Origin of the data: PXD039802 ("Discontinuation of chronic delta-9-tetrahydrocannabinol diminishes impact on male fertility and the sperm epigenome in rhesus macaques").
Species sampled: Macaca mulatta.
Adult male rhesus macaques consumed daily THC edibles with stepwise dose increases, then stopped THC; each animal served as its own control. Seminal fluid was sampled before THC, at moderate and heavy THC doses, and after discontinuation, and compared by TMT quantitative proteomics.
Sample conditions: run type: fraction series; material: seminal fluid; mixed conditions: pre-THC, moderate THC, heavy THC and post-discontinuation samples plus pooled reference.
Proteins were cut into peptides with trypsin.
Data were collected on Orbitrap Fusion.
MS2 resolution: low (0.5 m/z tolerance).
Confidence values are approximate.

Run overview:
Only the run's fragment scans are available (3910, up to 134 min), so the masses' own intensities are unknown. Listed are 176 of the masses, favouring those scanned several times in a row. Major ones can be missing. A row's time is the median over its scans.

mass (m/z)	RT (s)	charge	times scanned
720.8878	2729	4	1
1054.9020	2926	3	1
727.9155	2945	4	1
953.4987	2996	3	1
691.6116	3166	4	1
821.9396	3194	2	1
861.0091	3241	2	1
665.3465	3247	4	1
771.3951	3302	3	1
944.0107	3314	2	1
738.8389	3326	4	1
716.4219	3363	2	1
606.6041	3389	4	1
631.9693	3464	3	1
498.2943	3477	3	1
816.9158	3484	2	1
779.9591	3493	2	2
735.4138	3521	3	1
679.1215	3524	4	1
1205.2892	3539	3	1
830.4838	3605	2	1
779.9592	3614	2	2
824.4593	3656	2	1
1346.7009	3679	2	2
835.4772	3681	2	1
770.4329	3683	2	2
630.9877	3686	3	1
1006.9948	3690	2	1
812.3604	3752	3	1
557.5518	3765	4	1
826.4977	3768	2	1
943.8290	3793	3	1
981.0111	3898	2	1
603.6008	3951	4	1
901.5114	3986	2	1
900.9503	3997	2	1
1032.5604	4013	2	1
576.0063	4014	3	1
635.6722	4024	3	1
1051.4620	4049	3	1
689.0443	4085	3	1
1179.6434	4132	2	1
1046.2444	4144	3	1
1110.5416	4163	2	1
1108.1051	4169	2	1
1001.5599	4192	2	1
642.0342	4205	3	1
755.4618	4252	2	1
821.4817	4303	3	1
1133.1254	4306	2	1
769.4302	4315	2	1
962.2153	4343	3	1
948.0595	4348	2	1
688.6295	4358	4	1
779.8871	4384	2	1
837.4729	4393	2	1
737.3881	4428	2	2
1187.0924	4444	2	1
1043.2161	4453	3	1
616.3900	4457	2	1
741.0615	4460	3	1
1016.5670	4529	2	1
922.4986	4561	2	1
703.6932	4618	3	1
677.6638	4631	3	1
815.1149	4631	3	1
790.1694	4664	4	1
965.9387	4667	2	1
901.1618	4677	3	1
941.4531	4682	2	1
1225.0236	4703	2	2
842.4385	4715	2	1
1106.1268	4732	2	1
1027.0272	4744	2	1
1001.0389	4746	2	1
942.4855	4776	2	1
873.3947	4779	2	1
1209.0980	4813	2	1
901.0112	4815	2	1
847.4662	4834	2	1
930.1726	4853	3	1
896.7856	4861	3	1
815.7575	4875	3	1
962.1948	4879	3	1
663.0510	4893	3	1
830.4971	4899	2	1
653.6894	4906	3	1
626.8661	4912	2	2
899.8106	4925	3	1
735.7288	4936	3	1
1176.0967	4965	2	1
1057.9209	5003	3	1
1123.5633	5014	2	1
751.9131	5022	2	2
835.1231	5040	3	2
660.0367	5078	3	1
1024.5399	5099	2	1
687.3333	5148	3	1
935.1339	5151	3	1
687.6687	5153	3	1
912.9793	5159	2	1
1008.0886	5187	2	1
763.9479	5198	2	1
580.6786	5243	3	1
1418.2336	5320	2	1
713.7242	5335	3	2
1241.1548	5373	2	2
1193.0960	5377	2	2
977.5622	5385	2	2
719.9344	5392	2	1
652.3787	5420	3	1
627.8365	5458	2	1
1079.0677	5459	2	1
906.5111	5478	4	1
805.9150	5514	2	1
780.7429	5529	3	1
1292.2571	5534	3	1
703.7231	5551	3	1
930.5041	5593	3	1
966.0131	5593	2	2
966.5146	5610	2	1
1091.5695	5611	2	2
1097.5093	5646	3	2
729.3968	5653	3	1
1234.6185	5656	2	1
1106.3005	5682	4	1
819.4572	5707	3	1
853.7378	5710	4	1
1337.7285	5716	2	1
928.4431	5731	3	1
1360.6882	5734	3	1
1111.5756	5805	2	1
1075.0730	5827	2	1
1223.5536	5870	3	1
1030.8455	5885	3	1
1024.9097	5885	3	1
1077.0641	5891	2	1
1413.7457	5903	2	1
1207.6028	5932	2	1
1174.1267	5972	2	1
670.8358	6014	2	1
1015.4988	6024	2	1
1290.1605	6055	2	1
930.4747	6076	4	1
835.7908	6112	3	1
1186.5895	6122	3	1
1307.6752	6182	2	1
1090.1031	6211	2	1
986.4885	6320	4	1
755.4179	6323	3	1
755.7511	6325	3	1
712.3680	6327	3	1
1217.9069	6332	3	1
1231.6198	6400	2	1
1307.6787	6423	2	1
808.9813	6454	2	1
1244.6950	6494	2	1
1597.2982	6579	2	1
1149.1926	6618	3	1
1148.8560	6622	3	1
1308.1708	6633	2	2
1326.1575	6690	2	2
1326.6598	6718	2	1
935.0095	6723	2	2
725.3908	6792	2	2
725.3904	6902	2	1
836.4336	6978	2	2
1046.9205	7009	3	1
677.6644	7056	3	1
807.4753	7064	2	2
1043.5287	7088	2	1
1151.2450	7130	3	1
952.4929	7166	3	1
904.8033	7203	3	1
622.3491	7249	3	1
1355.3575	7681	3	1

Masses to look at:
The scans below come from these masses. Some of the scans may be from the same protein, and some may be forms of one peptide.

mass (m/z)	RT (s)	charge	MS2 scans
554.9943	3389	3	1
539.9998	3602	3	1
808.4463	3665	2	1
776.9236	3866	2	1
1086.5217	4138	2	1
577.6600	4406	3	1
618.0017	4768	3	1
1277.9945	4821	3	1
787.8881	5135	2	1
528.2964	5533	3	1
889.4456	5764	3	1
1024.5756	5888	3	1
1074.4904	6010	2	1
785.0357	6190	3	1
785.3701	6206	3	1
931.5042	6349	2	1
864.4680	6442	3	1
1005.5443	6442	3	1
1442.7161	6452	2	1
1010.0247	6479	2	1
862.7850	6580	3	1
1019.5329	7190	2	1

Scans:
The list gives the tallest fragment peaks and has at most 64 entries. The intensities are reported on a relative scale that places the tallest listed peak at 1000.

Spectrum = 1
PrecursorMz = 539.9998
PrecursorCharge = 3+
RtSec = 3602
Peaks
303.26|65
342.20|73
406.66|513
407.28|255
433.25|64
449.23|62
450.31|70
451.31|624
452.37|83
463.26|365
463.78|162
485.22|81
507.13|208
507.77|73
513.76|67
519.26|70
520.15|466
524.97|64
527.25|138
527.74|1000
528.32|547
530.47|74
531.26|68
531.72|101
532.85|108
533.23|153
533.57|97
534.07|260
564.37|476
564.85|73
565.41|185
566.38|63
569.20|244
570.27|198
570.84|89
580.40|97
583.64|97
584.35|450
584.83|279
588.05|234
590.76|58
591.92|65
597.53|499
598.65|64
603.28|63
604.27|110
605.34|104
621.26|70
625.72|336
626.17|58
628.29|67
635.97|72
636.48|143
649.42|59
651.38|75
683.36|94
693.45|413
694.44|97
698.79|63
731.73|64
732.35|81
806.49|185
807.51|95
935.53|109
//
Rank 1: (tmtpro)-QHLEIELK(tmtpro), confident, 99%
Source protein: Desmoplakin (DSP, I0FGG7)
Peak assignments: b3 2+ = 342.20; b4 2+ = 406.66; y1 = 451.31; y1 13C = 452.37; b5 2+ = 463.26; y6 2+ = 524.97; b6 2+ = 527.74; parent-H2O 3+ = 534.07; y2 = 564.37; b7 2+ = 584.35; b3 = 683.36; y3 = 693.45; y3 13C = 694.44; y4 = 806.49; y4 13C = 807.51; y5 = 935.53

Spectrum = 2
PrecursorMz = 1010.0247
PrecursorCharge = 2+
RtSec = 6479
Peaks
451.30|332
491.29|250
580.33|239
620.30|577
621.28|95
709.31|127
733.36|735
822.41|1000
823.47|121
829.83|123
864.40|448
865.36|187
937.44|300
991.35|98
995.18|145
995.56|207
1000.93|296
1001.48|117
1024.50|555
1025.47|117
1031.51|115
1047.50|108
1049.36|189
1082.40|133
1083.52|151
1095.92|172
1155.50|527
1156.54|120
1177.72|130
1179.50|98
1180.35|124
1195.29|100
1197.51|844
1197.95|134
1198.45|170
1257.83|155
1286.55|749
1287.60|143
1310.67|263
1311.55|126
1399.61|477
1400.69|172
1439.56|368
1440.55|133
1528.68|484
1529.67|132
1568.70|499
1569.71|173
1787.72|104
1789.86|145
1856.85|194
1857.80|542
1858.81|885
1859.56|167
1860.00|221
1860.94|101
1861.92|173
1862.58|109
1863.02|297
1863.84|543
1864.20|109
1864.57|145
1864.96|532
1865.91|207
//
Rank 1: (tmtpro)-WEIMMSDLEEK(tmtpro), confident, 99%
Source protein: UPAR/Ly6 domain-containing protein (LOC106995352, A0A5F7ZEC1)
Peak assignments: y1 = 451.30; b1 = 491.29; y2 = 580.33; b2 = 620.30; b2 13C = 621.28; y3 = 709.31; b3 = 733.36; y4 = 822.41; y4 13C = 823.47; b4 = 864.40; b4 13C = 865.36; y5 = 937.44; b5 = 995.56; parent-H2O 2+ = 1000.93; y6 = 1024.50; y6 13C = 1025.47; b6 = 1082.40; y7 = 1155.50; y7 13C = 1156.54; b7-H2O = 1179.50; b7 = 1197.51; y8 = 1286.55; y8 13C = 1287.60; b8 = 1310.67; b8 13C = 1311.55; y9 = 1399.61; y9 13C = 1400.69; b9 = 1439.56; b9 13C = 1440.55; y10 = 1528.68; y10 13C = 1529.67; b10 = 1568.70; b10 13C = 1569.71

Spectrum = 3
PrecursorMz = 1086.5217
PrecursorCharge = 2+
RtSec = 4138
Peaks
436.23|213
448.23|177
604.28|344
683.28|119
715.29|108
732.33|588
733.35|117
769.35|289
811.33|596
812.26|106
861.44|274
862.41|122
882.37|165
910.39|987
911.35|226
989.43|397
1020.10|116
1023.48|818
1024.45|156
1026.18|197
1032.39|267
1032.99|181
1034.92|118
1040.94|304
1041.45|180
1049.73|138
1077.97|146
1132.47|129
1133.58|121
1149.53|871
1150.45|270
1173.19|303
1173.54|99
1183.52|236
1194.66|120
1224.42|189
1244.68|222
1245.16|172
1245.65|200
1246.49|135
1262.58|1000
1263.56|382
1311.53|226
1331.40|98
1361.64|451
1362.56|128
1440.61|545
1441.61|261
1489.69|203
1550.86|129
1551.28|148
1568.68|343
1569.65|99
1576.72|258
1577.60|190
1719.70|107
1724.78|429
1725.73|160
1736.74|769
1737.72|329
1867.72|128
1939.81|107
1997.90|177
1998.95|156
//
Rank 1: (tmtpro)-MC(cam)SQVLC(cam)QEQGVC(cam)IR, confident, 99%
Source protein: Hyaluronidase (EGK_14090, A0A8J8Y560)
Peak assignments: b1 = 436.23; y3 = 448.23; y5 = 604.28; b3 = 683.28; y6-NH3 = 715.29; y6 = 732.33; y6 13C = 733.35; b4 = 811.33; b4 13C = 812.26; y7 = 861.44; y7 13C = 862.41; a5 = 882.37; b5 = 910.39; b5 13C = 911.35; y8 = 989.43; b6 = 1023.48; b6 13C = 1024.45; y9-NH3 = 1132.47; y9 = 1149.53; y9 13C = 1150.45; b7 = 1183.52; y10 = 1262.58; y10 13C = 1263.56; b8 = 1311.53; y11 = 1361.64; y11 13C = 1362.56; b9 = 1440.61; b9 13C = 1441.61; y12 = 1489.69; b10 = 1568.68; b10 13C = 1569.65; y13 = 1576.72; y13 13C = 1577.60; y14-NH3 = 1719.70; b12 = 1724.78; b12 13C = 1725.73; y14 = 1736.74; y14 13C = 1737.72; b13-NH3 = 1867.72; b14 = 1997.90; b14 13C = 1998.95

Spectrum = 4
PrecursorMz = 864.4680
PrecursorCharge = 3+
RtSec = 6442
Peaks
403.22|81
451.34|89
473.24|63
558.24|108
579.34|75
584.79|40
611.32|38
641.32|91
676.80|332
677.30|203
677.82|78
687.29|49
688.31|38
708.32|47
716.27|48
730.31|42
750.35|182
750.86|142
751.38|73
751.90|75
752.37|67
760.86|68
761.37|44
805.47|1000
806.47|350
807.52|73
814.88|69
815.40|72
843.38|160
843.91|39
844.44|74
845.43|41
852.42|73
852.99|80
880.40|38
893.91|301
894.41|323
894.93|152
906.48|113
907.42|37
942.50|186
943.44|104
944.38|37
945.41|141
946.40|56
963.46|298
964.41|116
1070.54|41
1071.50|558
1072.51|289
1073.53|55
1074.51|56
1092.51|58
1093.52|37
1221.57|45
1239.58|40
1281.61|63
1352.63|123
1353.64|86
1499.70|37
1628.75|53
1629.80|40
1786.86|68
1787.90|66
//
Rank 1: (tmtpro)-DFYIVEPLAFEGTPEQK(tmtpro), confident, 99%
Source protein: Beta-hexosaminidase (HEXA, F7GQ07)
Peak assignments: y4 2+ = 403.22; y1 = 451.34; y2 = 579.34; y8-H2O 2+ = 611.32; b8 2+ = 641.32; b9 2+ = 676.80; y3 = 708.32; b3 = 730.31; b10 2+ = 750.35; y11 2+ = 760.86; y4 = 805.47; y4 13C = 806.47; b11 2+ = 814.88; b4 = 843.38; b13 2+ = 894.41; y5 = 906.48; y5 13C = 907.42; b5 = 942.50; b5 13C = 943.44; y6-H2O = 945.41; y6-H2O 13C = 946.40; y6 = 963.46; y6 13C = 964.41; b6 = 1071.50; b6 13C = 1072.51; y7-H2O = 1074.51; y7 = 1092.51; y7 13C = 1093.52; y8-H2O = 1221.57; y8 = 1239.58; b8 = 1281.61; b9 = 1352.63; b9 13C = 1353.64; b10 = 1499.70; b11 = 1628.75; b11 13C = 1629.80; b13 = 1786.86; b13 13C = 1787.90

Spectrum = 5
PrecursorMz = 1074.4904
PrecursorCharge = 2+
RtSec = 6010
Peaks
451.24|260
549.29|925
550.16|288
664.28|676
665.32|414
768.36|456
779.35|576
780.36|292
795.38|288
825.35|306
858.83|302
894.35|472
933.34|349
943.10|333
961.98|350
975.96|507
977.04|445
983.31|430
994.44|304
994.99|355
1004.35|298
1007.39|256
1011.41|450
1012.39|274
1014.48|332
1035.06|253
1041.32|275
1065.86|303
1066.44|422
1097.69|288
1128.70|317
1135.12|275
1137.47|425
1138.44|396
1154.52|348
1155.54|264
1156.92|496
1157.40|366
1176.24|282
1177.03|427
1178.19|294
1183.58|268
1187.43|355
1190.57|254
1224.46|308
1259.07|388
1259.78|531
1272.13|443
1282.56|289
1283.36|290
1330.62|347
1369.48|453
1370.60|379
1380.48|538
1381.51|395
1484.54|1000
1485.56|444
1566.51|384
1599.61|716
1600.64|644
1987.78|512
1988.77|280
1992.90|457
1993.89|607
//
Rank 1: (tmtpro)-NYWGWGGEDDDIFNR, confident, 99%
Source protein: Beta-1,4-galactosyltransferase (B4GALT1, F6WPI5)
Peak assignments: y4 = 549.29; y4 13C = 550.16; y5 = 664.28; b3 = 768.36; y6 = 779.35; y6 13C = 780.36; b4 = 825.35; y7 = 894.35; b5-NH3 = 994.44; b5 = 1011.41; b5 13C = 1012.39; y10 = 1137.47; b9 = 1369.48; b9 13C = 1370.60; y12 = 1380.48; y12 13C = 1381.51; b10 = 1484.54; b10 13C = 1485.56; y13 = 1566.51; b11 = 1599.61; b11 13C = 1600.64

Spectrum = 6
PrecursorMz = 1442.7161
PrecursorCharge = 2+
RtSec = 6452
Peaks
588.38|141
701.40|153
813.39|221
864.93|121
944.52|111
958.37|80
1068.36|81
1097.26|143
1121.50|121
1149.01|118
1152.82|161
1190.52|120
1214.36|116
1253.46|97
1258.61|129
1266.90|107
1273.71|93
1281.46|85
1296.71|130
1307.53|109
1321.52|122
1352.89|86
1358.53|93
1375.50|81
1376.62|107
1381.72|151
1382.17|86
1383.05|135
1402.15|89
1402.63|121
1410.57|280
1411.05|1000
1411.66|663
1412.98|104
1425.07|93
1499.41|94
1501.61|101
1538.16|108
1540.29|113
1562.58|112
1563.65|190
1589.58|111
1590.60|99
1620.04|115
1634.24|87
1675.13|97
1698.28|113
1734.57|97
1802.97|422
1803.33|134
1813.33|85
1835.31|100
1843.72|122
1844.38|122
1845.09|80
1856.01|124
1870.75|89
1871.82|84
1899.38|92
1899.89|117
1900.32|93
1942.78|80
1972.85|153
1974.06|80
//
Rank 1: (tmtpro)-ALVIGGEAC(cam)M(ox)WGEYVDNTNLVPR, probable, 90%
Source protein: Beta-hexosaminidase (HEXA, F7GQ07)
Peak assignments: b3 = 588.38; b4 = 701.40; y7 = 813.39; b7 = 944.52; y20 2+ = 1149.01; y10 = 1190.52; y12-H2O = 1358.53; y12 = 1376.62; y13 = 1562.58

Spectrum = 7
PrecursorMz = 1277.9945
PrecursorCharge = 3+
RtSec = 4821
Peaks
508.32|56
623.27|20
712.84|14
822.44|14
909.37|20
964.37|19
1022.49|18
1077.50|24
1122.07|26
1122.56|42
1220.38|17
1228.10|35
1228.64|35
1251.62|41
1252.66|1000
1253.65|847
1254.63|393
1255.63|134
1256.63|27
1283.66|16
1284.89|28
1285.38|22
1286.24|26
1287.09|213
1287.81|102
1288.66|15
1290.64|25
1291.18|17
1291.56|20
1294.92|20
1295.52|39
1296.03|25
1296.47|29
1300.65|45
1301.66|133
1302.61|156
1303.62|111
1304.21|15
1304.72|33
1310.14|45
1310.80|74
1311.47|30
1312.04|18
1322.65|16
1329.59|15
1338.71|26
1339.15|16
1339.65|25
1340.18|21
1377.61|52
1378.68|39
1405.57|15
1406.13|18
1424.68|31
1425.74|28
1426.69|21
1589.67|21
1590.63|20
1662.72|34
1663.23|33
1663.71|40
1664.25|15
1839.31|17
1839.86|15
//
Rank 1: (tmtpro)-NWETEITAQPDGGK(tmtpro)TENC(cam)AVLSGAAN(deam)GK(tmtpro), probable, 90%
Source protein: C-type lectin domain family 3 member B (CLEC3B, F6T0W5)
Peak assignments: y2 = 508.32; y3 = 623.27; b6 = 1077.50; y17 2+ = 1122.07; y19 2+ = 1228.10; b9 = 1377.61; b9 13C = 1378.68; b11 = 1589.67; b11 13C = 1590.63; b26 2+ = 1662.72

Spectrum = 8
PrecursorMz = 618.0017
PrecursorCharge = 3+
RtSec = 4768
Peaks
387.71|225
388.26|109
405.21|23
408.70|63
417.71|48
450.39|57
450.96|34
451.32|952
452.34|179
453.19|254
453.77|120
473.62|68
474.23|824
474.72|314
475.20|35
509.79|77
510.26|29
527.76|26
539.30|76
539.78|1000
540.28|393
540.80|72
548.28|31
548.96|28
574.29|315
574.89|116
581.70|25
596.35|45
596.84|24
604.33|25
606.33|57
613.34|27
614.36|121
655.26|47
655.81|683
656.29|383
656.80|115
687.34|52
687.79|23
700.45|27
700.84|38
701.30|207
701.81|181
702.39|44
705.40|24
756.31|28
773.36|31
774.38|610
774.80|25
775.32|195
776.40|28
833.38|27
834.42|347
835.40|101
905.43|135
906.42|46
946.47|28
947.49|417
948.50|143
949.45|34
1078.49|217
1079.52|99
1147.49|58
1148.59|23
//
Rank 1: (tmtpro)-VEATEIMC(cam)YK(tmtpro), confident, 99%
Source protein: Prostate and testis expressed 2 (PATE2, A0A1D5QFY0)
Peak assignments: y3 2+ = 387.71; b5-H2O 2+ = 408.70; b5 2+ = 417.71; y1 = 451.32; y1 13C = 452.34; y4 2+ = 453.19; b6 2+ = 474.23; y5 2+ = 509.79; b7 2+ = 539.78; y6 2+ = 574.29; y2-H2O = 596.35; b3 = 604.33; y2 = 614.36; b4-H2O = 687.34; b9 2+ = 701.30; b4 = 705.40; y3 = 774.38; b5 = 834.42; b5 13C = 835.40; y4 = 905.43; y4 13C = 906.42; b6 = 947.49; b6 13C = 948.50; b7 = 1078.49; b7 13C = 1079.52; y6 = 1147.49; y6 13C = 1148.59

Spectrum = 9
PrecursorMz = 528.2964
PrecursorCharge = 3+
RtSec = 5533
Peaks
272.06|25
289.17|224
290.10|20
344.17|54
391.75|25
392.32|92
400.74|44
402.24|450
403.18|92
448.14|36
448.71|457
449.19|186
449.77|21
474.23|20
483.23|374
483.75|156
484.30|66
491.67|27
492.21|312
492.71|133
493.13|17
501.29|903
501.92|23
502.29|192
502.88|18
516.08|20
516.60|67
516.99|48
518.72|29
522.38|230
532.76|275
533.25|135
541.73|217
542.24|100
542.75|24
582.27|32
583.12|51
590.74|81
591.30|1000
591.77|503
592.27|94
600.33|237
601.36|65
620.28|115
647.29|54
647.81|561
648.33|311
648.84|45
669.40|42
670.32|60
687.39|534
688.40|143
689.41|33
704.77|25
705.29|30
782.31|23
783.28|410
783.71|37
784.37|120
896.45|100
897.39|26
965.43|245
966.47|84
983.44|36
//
Rank 1: unidentified

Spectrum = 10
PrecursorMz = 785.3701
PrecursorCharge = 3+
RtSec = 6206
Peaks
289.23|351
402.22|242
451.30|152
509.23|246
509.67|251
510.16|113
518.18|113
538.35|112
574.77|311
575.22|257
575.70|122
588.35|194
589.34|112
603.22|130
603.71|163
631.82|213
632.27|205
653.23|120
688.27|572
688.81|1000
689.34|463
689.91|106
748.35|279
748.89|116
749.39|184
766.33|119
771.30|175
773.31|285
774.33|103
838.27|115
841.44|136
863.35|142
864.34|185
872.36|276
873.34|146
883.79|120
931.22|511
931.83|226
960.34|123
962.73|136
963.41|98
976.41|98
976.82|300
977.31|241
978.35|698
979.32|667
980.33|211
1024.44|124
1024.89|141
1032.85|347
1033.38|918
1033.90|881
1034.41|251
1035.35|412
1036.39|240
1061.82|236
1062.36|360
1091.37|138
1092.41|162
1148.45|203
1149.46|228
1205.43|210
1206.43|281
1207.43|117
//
Rank 1: (tmtpro)-DMGYTYLNIDDC(cam)WIGGR picked at isotope +1, confident, 98%
Source protein: Alpha-galactosidase (EGK_03105, G7N431)
Peak assignments: y3 = 289.23; y4 = 402.22; b7 2+ = 574.77; y5 = 588.35; y10 2+ = 603.71; b8 2+ = 631.82; b9 2+ = 688.81; y6 = 748.35; b4 = 771.30; y7 = 863.35; b5 = 872.36; b13 2+ = 976.82; y8 = 978.35; b14 2+ = 1033.38; b6 = 1035.35; b6 13C = 1036.39; y9 = 1091.37; b7 = 1148.45; y10 = 1205.43

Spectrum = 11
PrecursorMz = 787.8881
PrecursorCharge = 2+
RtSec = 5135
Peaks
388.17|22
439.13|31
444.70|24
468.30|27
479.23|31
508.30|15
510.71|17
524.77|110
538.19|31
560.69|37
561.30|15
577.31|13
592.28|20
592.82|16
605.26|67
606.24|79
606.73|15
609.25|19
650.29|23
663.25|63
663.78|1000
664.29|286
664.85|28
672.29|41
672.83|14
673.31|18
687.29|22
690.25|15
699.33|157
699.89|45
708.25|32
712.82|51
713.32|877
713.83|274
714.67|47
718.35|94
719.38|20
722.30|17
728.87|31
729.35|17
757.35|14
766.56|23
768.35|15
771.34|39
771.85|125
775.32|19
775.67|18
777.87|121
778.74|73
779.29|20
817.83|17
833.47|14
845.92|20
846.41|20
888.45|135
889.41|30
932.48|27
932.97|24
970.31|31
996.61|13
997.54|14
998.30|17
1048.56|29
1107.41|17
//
Rank 1: (tmtpro)-YHLGLC(cam)YDVM, confident, 99%
Source protein: Prostate and testis expressed 2 (PATE2, A0A1D5QFY0)
Peak assignments: b1 = 468.30; b6 2+ = 524.77; b2 = 605.26; b8 2+ = 663.78; y5 = 687.29; b9 2+ = 713.32; b3 = 718.35; b3 13C = 719.38; b5 = 888.45; b5 13C = 889.41; y8 = 970.31; b6 = 1048.56

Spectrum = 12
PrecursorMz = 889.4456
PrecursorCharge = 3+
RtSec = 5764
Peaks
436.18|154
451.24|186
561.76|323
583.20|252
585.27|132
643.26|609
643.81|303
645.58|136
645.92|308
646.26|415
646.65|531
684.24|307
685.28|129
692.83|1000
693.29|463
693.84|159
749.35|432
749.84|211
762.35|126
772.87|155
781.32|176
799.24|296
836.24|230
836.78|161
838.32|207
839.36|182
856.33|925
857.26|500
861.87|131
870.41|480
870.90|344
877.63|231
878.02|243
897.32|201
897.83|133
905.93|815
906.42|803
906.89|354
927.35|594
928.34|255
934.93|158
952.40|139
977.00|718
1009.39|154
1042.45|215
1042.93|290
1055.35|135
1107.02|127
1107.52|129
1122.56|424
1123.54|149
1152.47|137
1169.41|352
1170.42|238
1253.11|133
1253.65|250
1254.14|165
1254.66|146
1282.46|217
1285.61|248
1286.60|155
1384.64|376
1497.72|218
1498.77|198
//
Rank 1: (tmtpro)-QQLDYGIYVINQAGDTM(ox)FNR, confident, 99%
Source protein: Beta-1,4-galactosyltransferase (B4GALT1, F6WPI5)
Peak assignments: y3 = 436.18; y4 = 583.20; y10 2+ = 585.27; a3 = 646.26; y5 = 684.24; y5 13C = 685.28; b10 2+ = 749.35; y13 2+ = 772.87; y6-H2O = 781.32; y6 = 799.24; y7-H2O = 838.32; y7 = 856.33; y7 13C = 857.26; b12 2+ = 870.41; b13 2+ = 905.93; y8 = 927.35; y8 13C = 928.34; b14 2+ = 934.93; b5 = 952.40; b6 = 1009.39; b16 2+ = 1042.93; y9 = 1055.35; b17-H2O 2+ = 1107.02; b7 = 1122.56; b7 13C = 1123.54; y10 = 1169.41; y10 13C = 1170.42; y11 = 1282.46; b8 = 1285.61; b8 13C = 1286.60; b9 = 1384.64; b10 = 1497.72; b10 13C = 1498.77

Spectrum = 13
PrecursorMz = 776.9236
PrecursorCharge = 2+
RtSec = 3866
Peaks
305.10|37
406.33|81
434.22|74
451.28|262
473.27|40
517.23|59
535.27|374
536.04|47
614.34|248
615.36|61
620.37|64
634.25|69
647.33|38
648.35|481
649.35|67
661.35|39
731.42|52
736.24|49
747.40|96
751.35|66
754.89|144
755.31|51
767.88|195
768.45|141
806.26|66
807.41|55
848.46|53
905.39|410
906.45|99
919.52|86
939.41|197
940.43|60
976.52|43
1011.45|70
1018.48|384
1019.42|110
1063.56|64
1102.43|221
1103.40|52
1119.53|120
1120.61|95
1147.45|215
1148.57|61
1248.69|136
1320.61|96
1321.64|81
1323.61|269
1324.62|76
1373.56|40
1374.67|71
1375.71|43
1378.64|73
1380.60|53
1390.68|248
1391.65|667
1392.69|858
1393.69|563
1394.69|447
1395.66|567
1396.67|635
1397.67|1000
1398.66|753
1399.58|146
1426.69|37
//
Against scan 8, this peptide measures about 299.15 Da lighter. Recurring here: scan 8's y1, y2, y4 and y6. Moved by the same mass: that scan's b4 to 406.33 (b1 here), b5 to 535.27 (b2 here), b6 to 648.35 (b3 here).
Rank 1: (tmtpro)-TEIMC(cam)YK(tmtpro), probable, 95%
Source protein: Prostate and testis expressed 2 (PATE2, A0A1D5QFY0)
Peak assignments: b1 = 406.33; y1-NH3 = 434.22; y1 = 451.28; b2-H2O = 517.23; b2 = 535.27; y2 = 614.34; y2 13C = 615.36; a3 = 620.37; b3 = 648.35; b3 13C = 649.35; a4 = 751.35; parent-H2O 2+ = 767.88; y4 = 905.39; y4 13C = 906.45; b5 = 939.41; b5 13C = 940.43; y5 = 1018.48; y5 13C = 1019.42; b6 = 1102.43; b6 13C = 1103.40; y6 = 1147.45; y6 13C = 1148.57

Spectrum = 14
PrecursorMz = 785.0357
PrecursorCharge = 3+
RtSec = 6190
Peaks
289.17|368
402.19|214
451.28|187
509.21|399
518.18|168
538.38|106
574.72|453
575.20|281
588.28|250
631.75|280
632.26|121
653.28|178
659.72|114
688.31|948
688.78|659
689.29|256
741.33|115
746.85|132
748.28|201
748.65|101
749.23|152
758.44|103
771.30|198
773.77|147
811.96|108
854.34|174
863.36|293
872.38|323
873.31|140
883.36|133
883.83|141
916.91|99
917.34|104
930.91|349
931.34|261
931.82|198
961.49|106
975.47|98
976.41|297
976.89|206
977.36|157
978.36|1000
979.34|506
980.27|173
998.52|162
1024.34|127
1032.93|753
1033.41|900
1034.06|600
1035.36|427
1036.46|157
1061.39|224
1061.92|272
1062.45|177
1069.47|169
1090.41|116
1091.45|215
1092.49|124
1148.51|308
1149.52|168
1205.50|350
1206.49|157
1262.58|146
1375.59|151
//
Rank 1: (tmtpro)-DMGYTYLNIDDC(cam)WIGGR, confident, 99%
Source protein: Alpha-galactosidase (EGK_03105, G7N431)
Peak assignments: y3 = 289.17; y4 = 402.19; b7 2+ = 574.72; y5 = 588.28; b8 2+ = 631.75; y11 2+ = 659.72; b9 2+ = 688.31; y12 2+ = 741.33; y6 = 748.28; b4 = 771.30; b5-H2O = 854.34; y7 = 863.36; b5 = 872.38; b12 2+ = 883.83; b13 2+ = 976.41; y8 = 978.36; y8 13C = 979.34; b14 2+ = 1033.41; b6 = 1035.36; b6 13C = 1036.46; b15 2+ = 1061.92; b16 2+ = 1090.41; y9 = 1091.45; y9 13C = 1092.49; b7 = 1148.51; b7 13C = 1149.52; y10 = 1205.50; y10 13C = 1206.49; b8 = 1262.58; b9 = 1375.59

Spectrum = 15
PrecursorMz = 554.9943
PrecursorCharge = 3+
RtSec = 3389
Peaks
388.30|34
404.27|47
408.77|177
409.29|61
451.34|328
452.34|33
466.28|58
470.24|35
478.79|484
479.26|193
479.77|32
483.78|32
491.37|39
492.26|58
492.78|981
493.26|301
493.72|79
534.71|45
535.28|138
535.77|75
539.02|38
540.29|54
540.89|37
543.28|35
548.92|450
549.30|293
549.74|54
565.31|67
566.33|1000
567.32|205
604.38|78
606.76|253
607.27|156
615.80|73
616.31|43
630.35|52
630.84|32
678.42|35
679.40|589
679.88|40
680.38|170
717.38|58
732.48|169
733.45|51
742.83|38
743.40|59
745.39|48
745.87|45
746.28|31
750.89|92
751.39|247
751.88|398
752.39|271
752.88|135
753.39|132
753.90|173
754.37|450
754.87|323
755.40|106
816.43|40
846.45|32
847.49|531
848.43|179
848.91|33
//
Rank 1: (tmtpro)-VSLQDHLDK(tmtpro), confident, 99%
Source protein: Hyaluronidase (EGK_14090, A0A8J8Y560)
Peak assignments: b1 = 404.27; y4 2+ = 408.77; y1 = 451.34; y1 13C = 452.34; y5 2+ = 466.28; b2 = 491.37; b6 2+ = 492.78; y2 = 566.33; y2 13C = 567.32; b3 = 604.38; b8 2+ = 606.76; y8 2+ = 630.35; y3 = 679.40; b4 = 732.48; b4 13C = 733.45; y4 = 816.43; b5 = 847.49; b5 13C = 848.43

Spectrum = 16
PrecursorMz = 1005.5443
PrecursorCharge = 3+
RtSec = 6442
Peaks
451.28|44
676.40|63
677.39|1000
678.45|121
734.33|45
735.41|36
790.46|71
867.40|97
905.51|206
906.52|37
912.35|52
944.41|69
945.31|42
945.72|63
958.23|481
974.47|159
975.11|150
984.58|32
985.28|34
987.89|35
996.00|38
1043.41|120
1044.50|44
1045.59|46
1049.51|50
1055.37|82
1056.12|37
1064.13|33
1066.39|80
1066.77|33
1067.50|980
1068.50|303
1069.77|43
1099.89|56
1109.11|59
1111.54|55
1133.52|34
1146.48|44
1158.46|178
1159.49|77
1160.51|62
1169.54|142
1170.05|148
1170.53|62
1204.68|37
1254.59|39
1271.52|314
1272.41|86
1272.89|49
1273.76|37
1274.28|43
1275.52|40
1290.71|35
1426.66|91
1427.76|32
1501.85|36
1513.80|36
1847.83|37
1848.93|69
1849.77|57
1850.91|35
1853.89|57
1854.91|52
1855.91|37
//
Rank 1: (tmtpro)-QGYDVSIPVYSPLSAEVDLPEK(tmtpro), confident, 99%
Source protein: Exostosin-2 (EXT2, A0A5F8AQY0)
Peak assignments: y1 = 451.28; y3 = 677.39; y3 13C = 678.45; y4 = 790.46; b5 = 867.40; y5 = 905.51; y5 13C = 906.52; y15 2+ = 974.47; b7-H2O = 1049.51; b17 2+ = 1055.37; b7 = 1067.50; b7 13C = 1068.50; y7 = 1133.52; b8-H2O = 1146.48; b19 2+ = 1170.05; y8 = 1204.68; b10 = 1426.66; b10 13C = 1427.76; y11 = 1501.85; b11 = 1513.80

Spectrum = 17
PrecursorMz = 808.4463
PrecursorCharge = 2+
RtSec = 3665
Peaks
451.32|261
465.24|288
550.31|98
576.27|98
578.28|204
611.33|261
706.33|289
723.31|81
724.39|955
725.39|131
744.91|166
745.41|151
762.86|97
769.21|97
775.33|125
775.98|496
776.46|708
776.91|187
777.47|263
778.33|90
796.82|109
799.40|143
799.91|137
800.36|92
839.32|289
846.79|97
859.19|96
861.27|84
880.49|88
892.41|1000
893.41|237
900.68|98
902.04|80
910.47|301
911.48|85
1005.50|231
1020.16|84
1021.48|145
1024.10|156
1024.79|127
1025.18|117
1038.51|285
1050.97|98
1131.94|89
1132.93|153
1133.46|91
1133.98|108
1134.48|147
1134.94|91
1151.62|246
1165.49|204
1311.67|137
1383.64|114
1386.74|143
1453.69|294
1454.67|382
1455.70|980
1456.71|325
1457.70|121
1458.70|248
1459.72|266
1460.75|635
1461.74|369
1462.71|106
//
Rank 1: (tmtpro)-C(cam)IQADLC(cam)K(tmtpro), confident, 99%
Source protein: UPAR/Ly6 domain-containing protein (LOC106995352, A0A5F7ZEC1)
Peak assignments: y1 = 451.32; b1 = 465.24; a2 = 550.31; y7 2+ = 576.27; b2 = 578.28; y2 = 611.33; b3 = 706.33; y3 = 724.39; y3 13C = 725.39; parent-H2O 2+ = 799.40; y4 = 839.32; b5 = 892.41; y5 = 910.47; y5 13C = 911.48; b6 = 1005.50; y6-NH3 = 1021.48; y6 = 1038.51; y7 = 1151.62; b7 = 1165.49

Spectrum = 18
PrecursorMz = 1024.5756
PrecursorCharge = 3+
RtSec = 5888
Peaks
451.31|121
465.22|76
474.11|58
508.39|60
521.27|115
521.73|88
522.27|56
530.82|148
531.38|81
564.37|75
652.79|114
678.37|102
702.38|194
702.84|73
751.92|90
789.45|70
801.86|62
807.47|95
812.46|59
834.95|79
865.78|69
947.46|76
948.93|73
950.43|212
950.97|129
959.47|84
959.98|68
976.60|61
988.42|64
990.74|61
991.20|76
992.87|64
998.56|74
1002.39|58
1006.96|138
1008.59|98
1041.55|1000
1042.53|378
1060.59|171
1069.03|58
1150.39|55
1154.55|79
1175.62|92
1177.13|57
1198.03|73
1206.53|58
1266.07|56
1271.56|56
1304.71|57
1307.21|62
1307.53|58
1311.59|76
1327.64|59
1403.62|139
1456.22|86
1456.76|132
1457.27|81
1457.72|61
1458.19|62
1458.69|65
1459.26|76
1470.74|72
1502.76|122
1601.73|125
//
Rank 1: (tmtpro)-LIEESAIDEVVVTNTIPHEVQK(tmtpro), confident, 99%
Source protein: Phosphoribosyl pyrophosphate synthase-associated protein 2 (PRPSAP2, A0A5F8ALD5)
Peak assignments: y1 = 451.31; y6 2+ = 521.27; b7 2+ = 530.82; b2 = 531.38; b9 2+ = 652.79; y3 = 678.37; b10 2+ = 702.38; b11 2+ = 751.92; y4 = 807.47; y12 2+ = 834.95; b6 = 947.46; y14 2+ = 948.93; b15-H2O 2+ = 950.43; b15 2+ = 959.47; y15 2+ or b16-H2O 2+ = 1006.96; y6 = 1041.55; y6 13C = 1042.53; b7 = 1060.59; y7 = 1154.55; b8 = 1175.62; y19 2+ = 1206.53; b9 = 1304.71; y21 2+ = 1327.64; b10 = 1403.62; y10 = 1470.74; b11 = 1502.76; b12 = 1601.73

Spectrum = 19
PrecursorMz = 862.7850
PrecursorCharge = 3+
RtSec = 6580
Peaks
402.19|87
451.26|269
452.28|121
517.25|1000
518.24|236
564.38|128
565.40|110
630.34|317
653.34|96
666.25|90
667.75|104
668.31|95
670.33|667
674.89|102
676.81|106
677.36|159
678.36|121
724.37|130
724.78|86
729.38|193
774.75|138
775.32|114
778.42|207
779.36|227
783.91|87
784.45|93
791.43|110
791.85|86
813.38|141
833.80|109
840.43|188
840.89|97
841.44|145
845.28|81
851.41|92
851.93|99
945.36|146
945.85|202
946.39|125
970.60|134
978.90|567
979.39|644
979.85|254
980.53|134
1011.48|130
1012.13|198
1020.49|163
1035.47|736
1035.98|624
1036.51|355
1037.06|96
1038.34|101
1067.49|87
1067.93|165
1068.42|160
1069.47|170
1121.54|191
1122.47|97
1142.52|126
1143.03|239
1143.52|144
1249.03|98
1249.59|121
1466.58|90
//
Rank 1: (tmtpro)-ETMLSDGLNSLTYQVLDVQR, probable, 90%
Source protein: Beta-1,4-galactosyltransferase (B4GALT1, F6WPI5)
Peak assignments: y3 = 402.19; y4 = 517.25; y4 13C = 518.24; y5 = 630.34; b3 = 666.25; b10-H2O 2+ = 667.75; b10 2+ = 676.81; b11-H2O 2+ = 724.37; y6 = 729.38; b4 = 779.36; b12 2+ = 783.91; y7-NH3 = 840.43; b15 2+ = 979.39; y8 = 1020.49; b16 2+ = 1035.47; y9 = 1121.54; y9 13C = 1122.47; b18 2+ = 1143.03

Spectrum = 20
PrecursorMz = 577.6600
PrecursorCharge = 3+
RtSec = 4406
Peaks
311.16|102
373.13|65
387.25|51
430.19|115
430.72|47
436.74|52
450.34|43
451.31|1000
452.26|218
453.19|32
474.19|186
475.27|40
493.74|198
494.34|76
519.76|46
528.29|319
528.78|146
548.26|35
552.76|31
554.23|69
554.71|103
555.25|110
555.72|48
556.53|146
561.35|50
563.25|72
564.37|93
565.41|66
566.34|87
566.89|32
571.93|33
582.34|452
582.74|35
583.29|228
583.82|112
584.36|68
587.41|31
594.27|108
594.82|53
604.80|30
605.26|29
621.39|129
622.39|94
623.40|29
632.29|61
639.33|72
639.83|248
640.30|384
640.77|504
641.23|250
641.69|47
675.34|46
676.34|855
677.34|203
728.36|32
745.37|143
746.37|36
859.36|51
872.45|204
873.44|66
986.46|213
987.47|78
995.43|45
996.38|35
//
Rank 1: (tmtpro)-EEIPVNYMK(tmtpro), confident, 99%
Source protein: Beta-hexosaminidase (HEXA, F7GQ07)
Peak assignments: y3 2+ = 373.13; b4 2+ = 387.25; y4 2+ = 430.19; b5 2+ = 436.74; y1 = 451.31; y1 13C = 452.26; b6 2+ = 493.74; y6 2+ = 528.29; b2 = 563.25; y2-H2O = 564.37; b7-H2O 2+ = 566.34; y2 = 582.34; b8 2+ = 640.77; b3 = 676.34; b3 13C = 677.34; y3-NH3 = 728.36; y3 = 745.37; y3 13C = 746.37; y4 = 859.36; b5 = 872.45; b5 13C = 873.44; b6 = 986.46; b6 13C = 987.47

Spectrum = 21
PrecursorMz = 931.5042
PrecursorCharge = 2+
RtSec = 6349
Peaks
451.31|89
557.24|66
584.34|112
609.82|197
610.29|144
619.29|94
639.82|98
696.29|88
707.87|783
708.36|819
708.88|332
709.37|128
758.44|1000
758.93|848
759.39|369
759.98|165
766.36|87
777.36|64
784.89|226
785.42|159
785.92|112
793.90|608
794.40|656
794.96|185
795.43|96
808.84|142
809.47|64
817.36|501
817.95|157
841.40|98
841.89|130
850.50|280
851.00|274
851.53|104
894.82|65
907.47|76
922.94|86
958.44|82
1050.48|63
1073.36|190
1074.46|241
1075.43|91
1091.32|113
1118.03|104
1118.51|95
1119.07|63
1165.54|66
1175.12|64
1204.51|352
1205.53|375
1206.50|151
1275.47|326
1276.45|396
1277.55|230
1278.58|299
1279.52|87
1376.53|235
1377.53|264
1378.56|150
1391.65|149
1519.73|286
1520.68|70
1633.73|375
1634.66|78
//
Rank 1: (tmtpro)-TISAQNMDILQNPL, likely, 80%
Source protein: Alpha-galactosidase (EGK_03105, G7N431), if the peptide is right
Peak assignments: y5 = 584.34; a5 = 777.36; b7 = 1050.48; b8 = 1165.54; b9 = 1278.58; b9 13C = 1279.52; b10 = 1391.65; b11 = 1519.73; b11 13C = 1520.68; b12 = 1633.73; b12 13C = 1634.66

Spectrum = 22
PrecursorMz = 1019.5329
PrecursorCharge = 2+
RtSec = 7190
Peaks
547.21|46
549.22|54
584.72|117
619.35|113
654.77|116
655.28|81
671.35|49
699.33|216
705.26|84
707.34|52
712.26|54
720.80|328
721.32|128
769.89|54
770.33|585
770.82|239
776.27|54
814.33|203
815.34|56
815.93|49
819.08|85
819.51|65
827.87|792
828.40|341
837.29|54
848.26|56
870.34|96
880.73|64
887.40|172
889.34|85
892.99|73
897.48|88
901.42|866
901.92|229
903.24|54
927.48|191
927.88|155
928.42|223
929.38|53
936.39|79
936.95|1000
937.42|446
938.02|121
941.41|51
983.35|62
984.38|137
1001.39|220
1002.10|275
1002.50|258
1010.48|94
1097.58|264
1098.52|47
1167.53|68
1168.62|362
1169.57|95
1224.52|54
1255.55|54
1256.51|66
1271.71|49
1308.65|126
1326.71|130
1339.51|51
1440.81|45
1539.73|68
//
Rank 1: no peptide assigned

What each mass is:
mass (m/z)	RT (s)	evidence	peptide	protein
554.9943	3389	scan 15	(tmtpro)-VSLQDHLDK(tmtpro)	Hyaluronidase (A0A8J8Y560)
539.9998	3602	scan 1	(tmtpro)-QHLEIELK(tmtpro)	DSP
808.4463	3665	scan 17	(tmtpro)-C(cam)IQADLC(cam)K(tmtpro)	UPAR/Ly6 domain-containing protein (A0A5F7ZEC1)
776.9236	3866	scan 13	(tmtpro)-TEIMC(cam)YK(tmtpro)	PATE2
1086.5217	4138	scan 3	(tmtpro)-MC(cam)SQVLC(cam)QEQGVC(cam)IR	Hyaluronidase (A0A8J8Y560)
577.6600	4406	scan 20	(tmtpro)-EEIPVNYMK(tmtpro)	HEXA
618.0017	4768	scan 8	(tmtpro)-VEATEIMC(cam)YK(tmtpro)	PATE2
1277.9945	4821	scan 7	(tmtpro)-NWETEITAQPDGGK(tmtpro)TENC(cam)AVLSGAAN(deam)GK(tmtpro)	CLEC3B
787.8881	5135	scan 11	(tmtpro)-YHLGLC(cam)YDVM	PATE2
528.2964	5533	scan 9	unassigned	-
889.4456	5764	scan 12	(tmtpro)-QQLDYGIYVINQAGDTM(ox)FNR	B4GALT1
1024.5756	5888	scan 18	(tmtpro)-LIEESAIDEVVVTNTIPHEVQK(tmtpro)	PRPSAP2
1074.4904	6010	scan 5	(tmtpro)-NYWGWGGEDDDIFNR	B4GALT1
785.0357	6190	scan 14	(tmtpro)-DMGYTYLNIDDC(cam)WIGGR	Alpha-galactosidase (G7N431)
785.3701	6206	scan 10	(tmtpro)-DMGYTYLNIDDC(cam)WIGGR picked at isotope +1	Alpha-galactosidase (G7N431)
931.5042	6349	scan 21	(tmtpro)-TISAQNMDILQNPL (uncertain)	Alpha-galactosidase (G7N431), if the peptide is right
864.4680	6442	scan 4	(tmtpro)-DFYIVEPLAFEGTPEQK(tmtpro)	HEXA
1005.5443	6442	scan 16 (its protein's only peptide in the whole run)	(tmtpro)-QGYDVSIPVYSPLSAEVDLPEK(tmtpro)	EXT2 (rests on one peptide)
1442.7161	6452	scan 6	(tmtpro)-ALVIGGEAC(cam)M(ox)WGEYVDNTNLVPR	HEXA
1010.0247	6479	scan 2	(tmtpro)-WEIMMSDLEEK(tmtpro)	UPAR/Ly6 domain-containing protein (A0A5F7ZEC1)
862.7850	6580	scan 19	(tmtpro)-ETMLSDGLNSLTYQVLDVQR	B4GALT1
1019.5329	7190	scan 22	unassigned	-

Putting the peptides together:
- Scans 2 and 17: 2 peptides of UPAR/Ly6 domain-containing protein (LOC106995352, A0A5F7ZEC1). These scans cover residues 25-35 and 93-100 of its 145 residues.
- Scans 3 and 15: 2 peptides of Hyaluronidase (EGK_14090, A0A8J8Y560). These scans cover residues 118-126 and 375-389 of its 512 residues.
- Scans 4, 6 and 20: 3 peptides of Beta-hexosaminidase (HEXA, F7GQ07). These scans cover residues 394-402 and 433-472 of its 554 residues.
- Scans 5, 12 and 19: 3 peptides of Beta-1,4-galactosyltransferase (B4GALT1, F6WPI5). These scans cover residues 205-224, 306-320 and 364-383 of its 398 residues.
- Scans 8, 11 and 13: 3 peptides of Prostate and testis expressed 2 (PATE2, A0A1D5QFY0). These scans cover residues 41-50 and 54-63 of its 130 residues.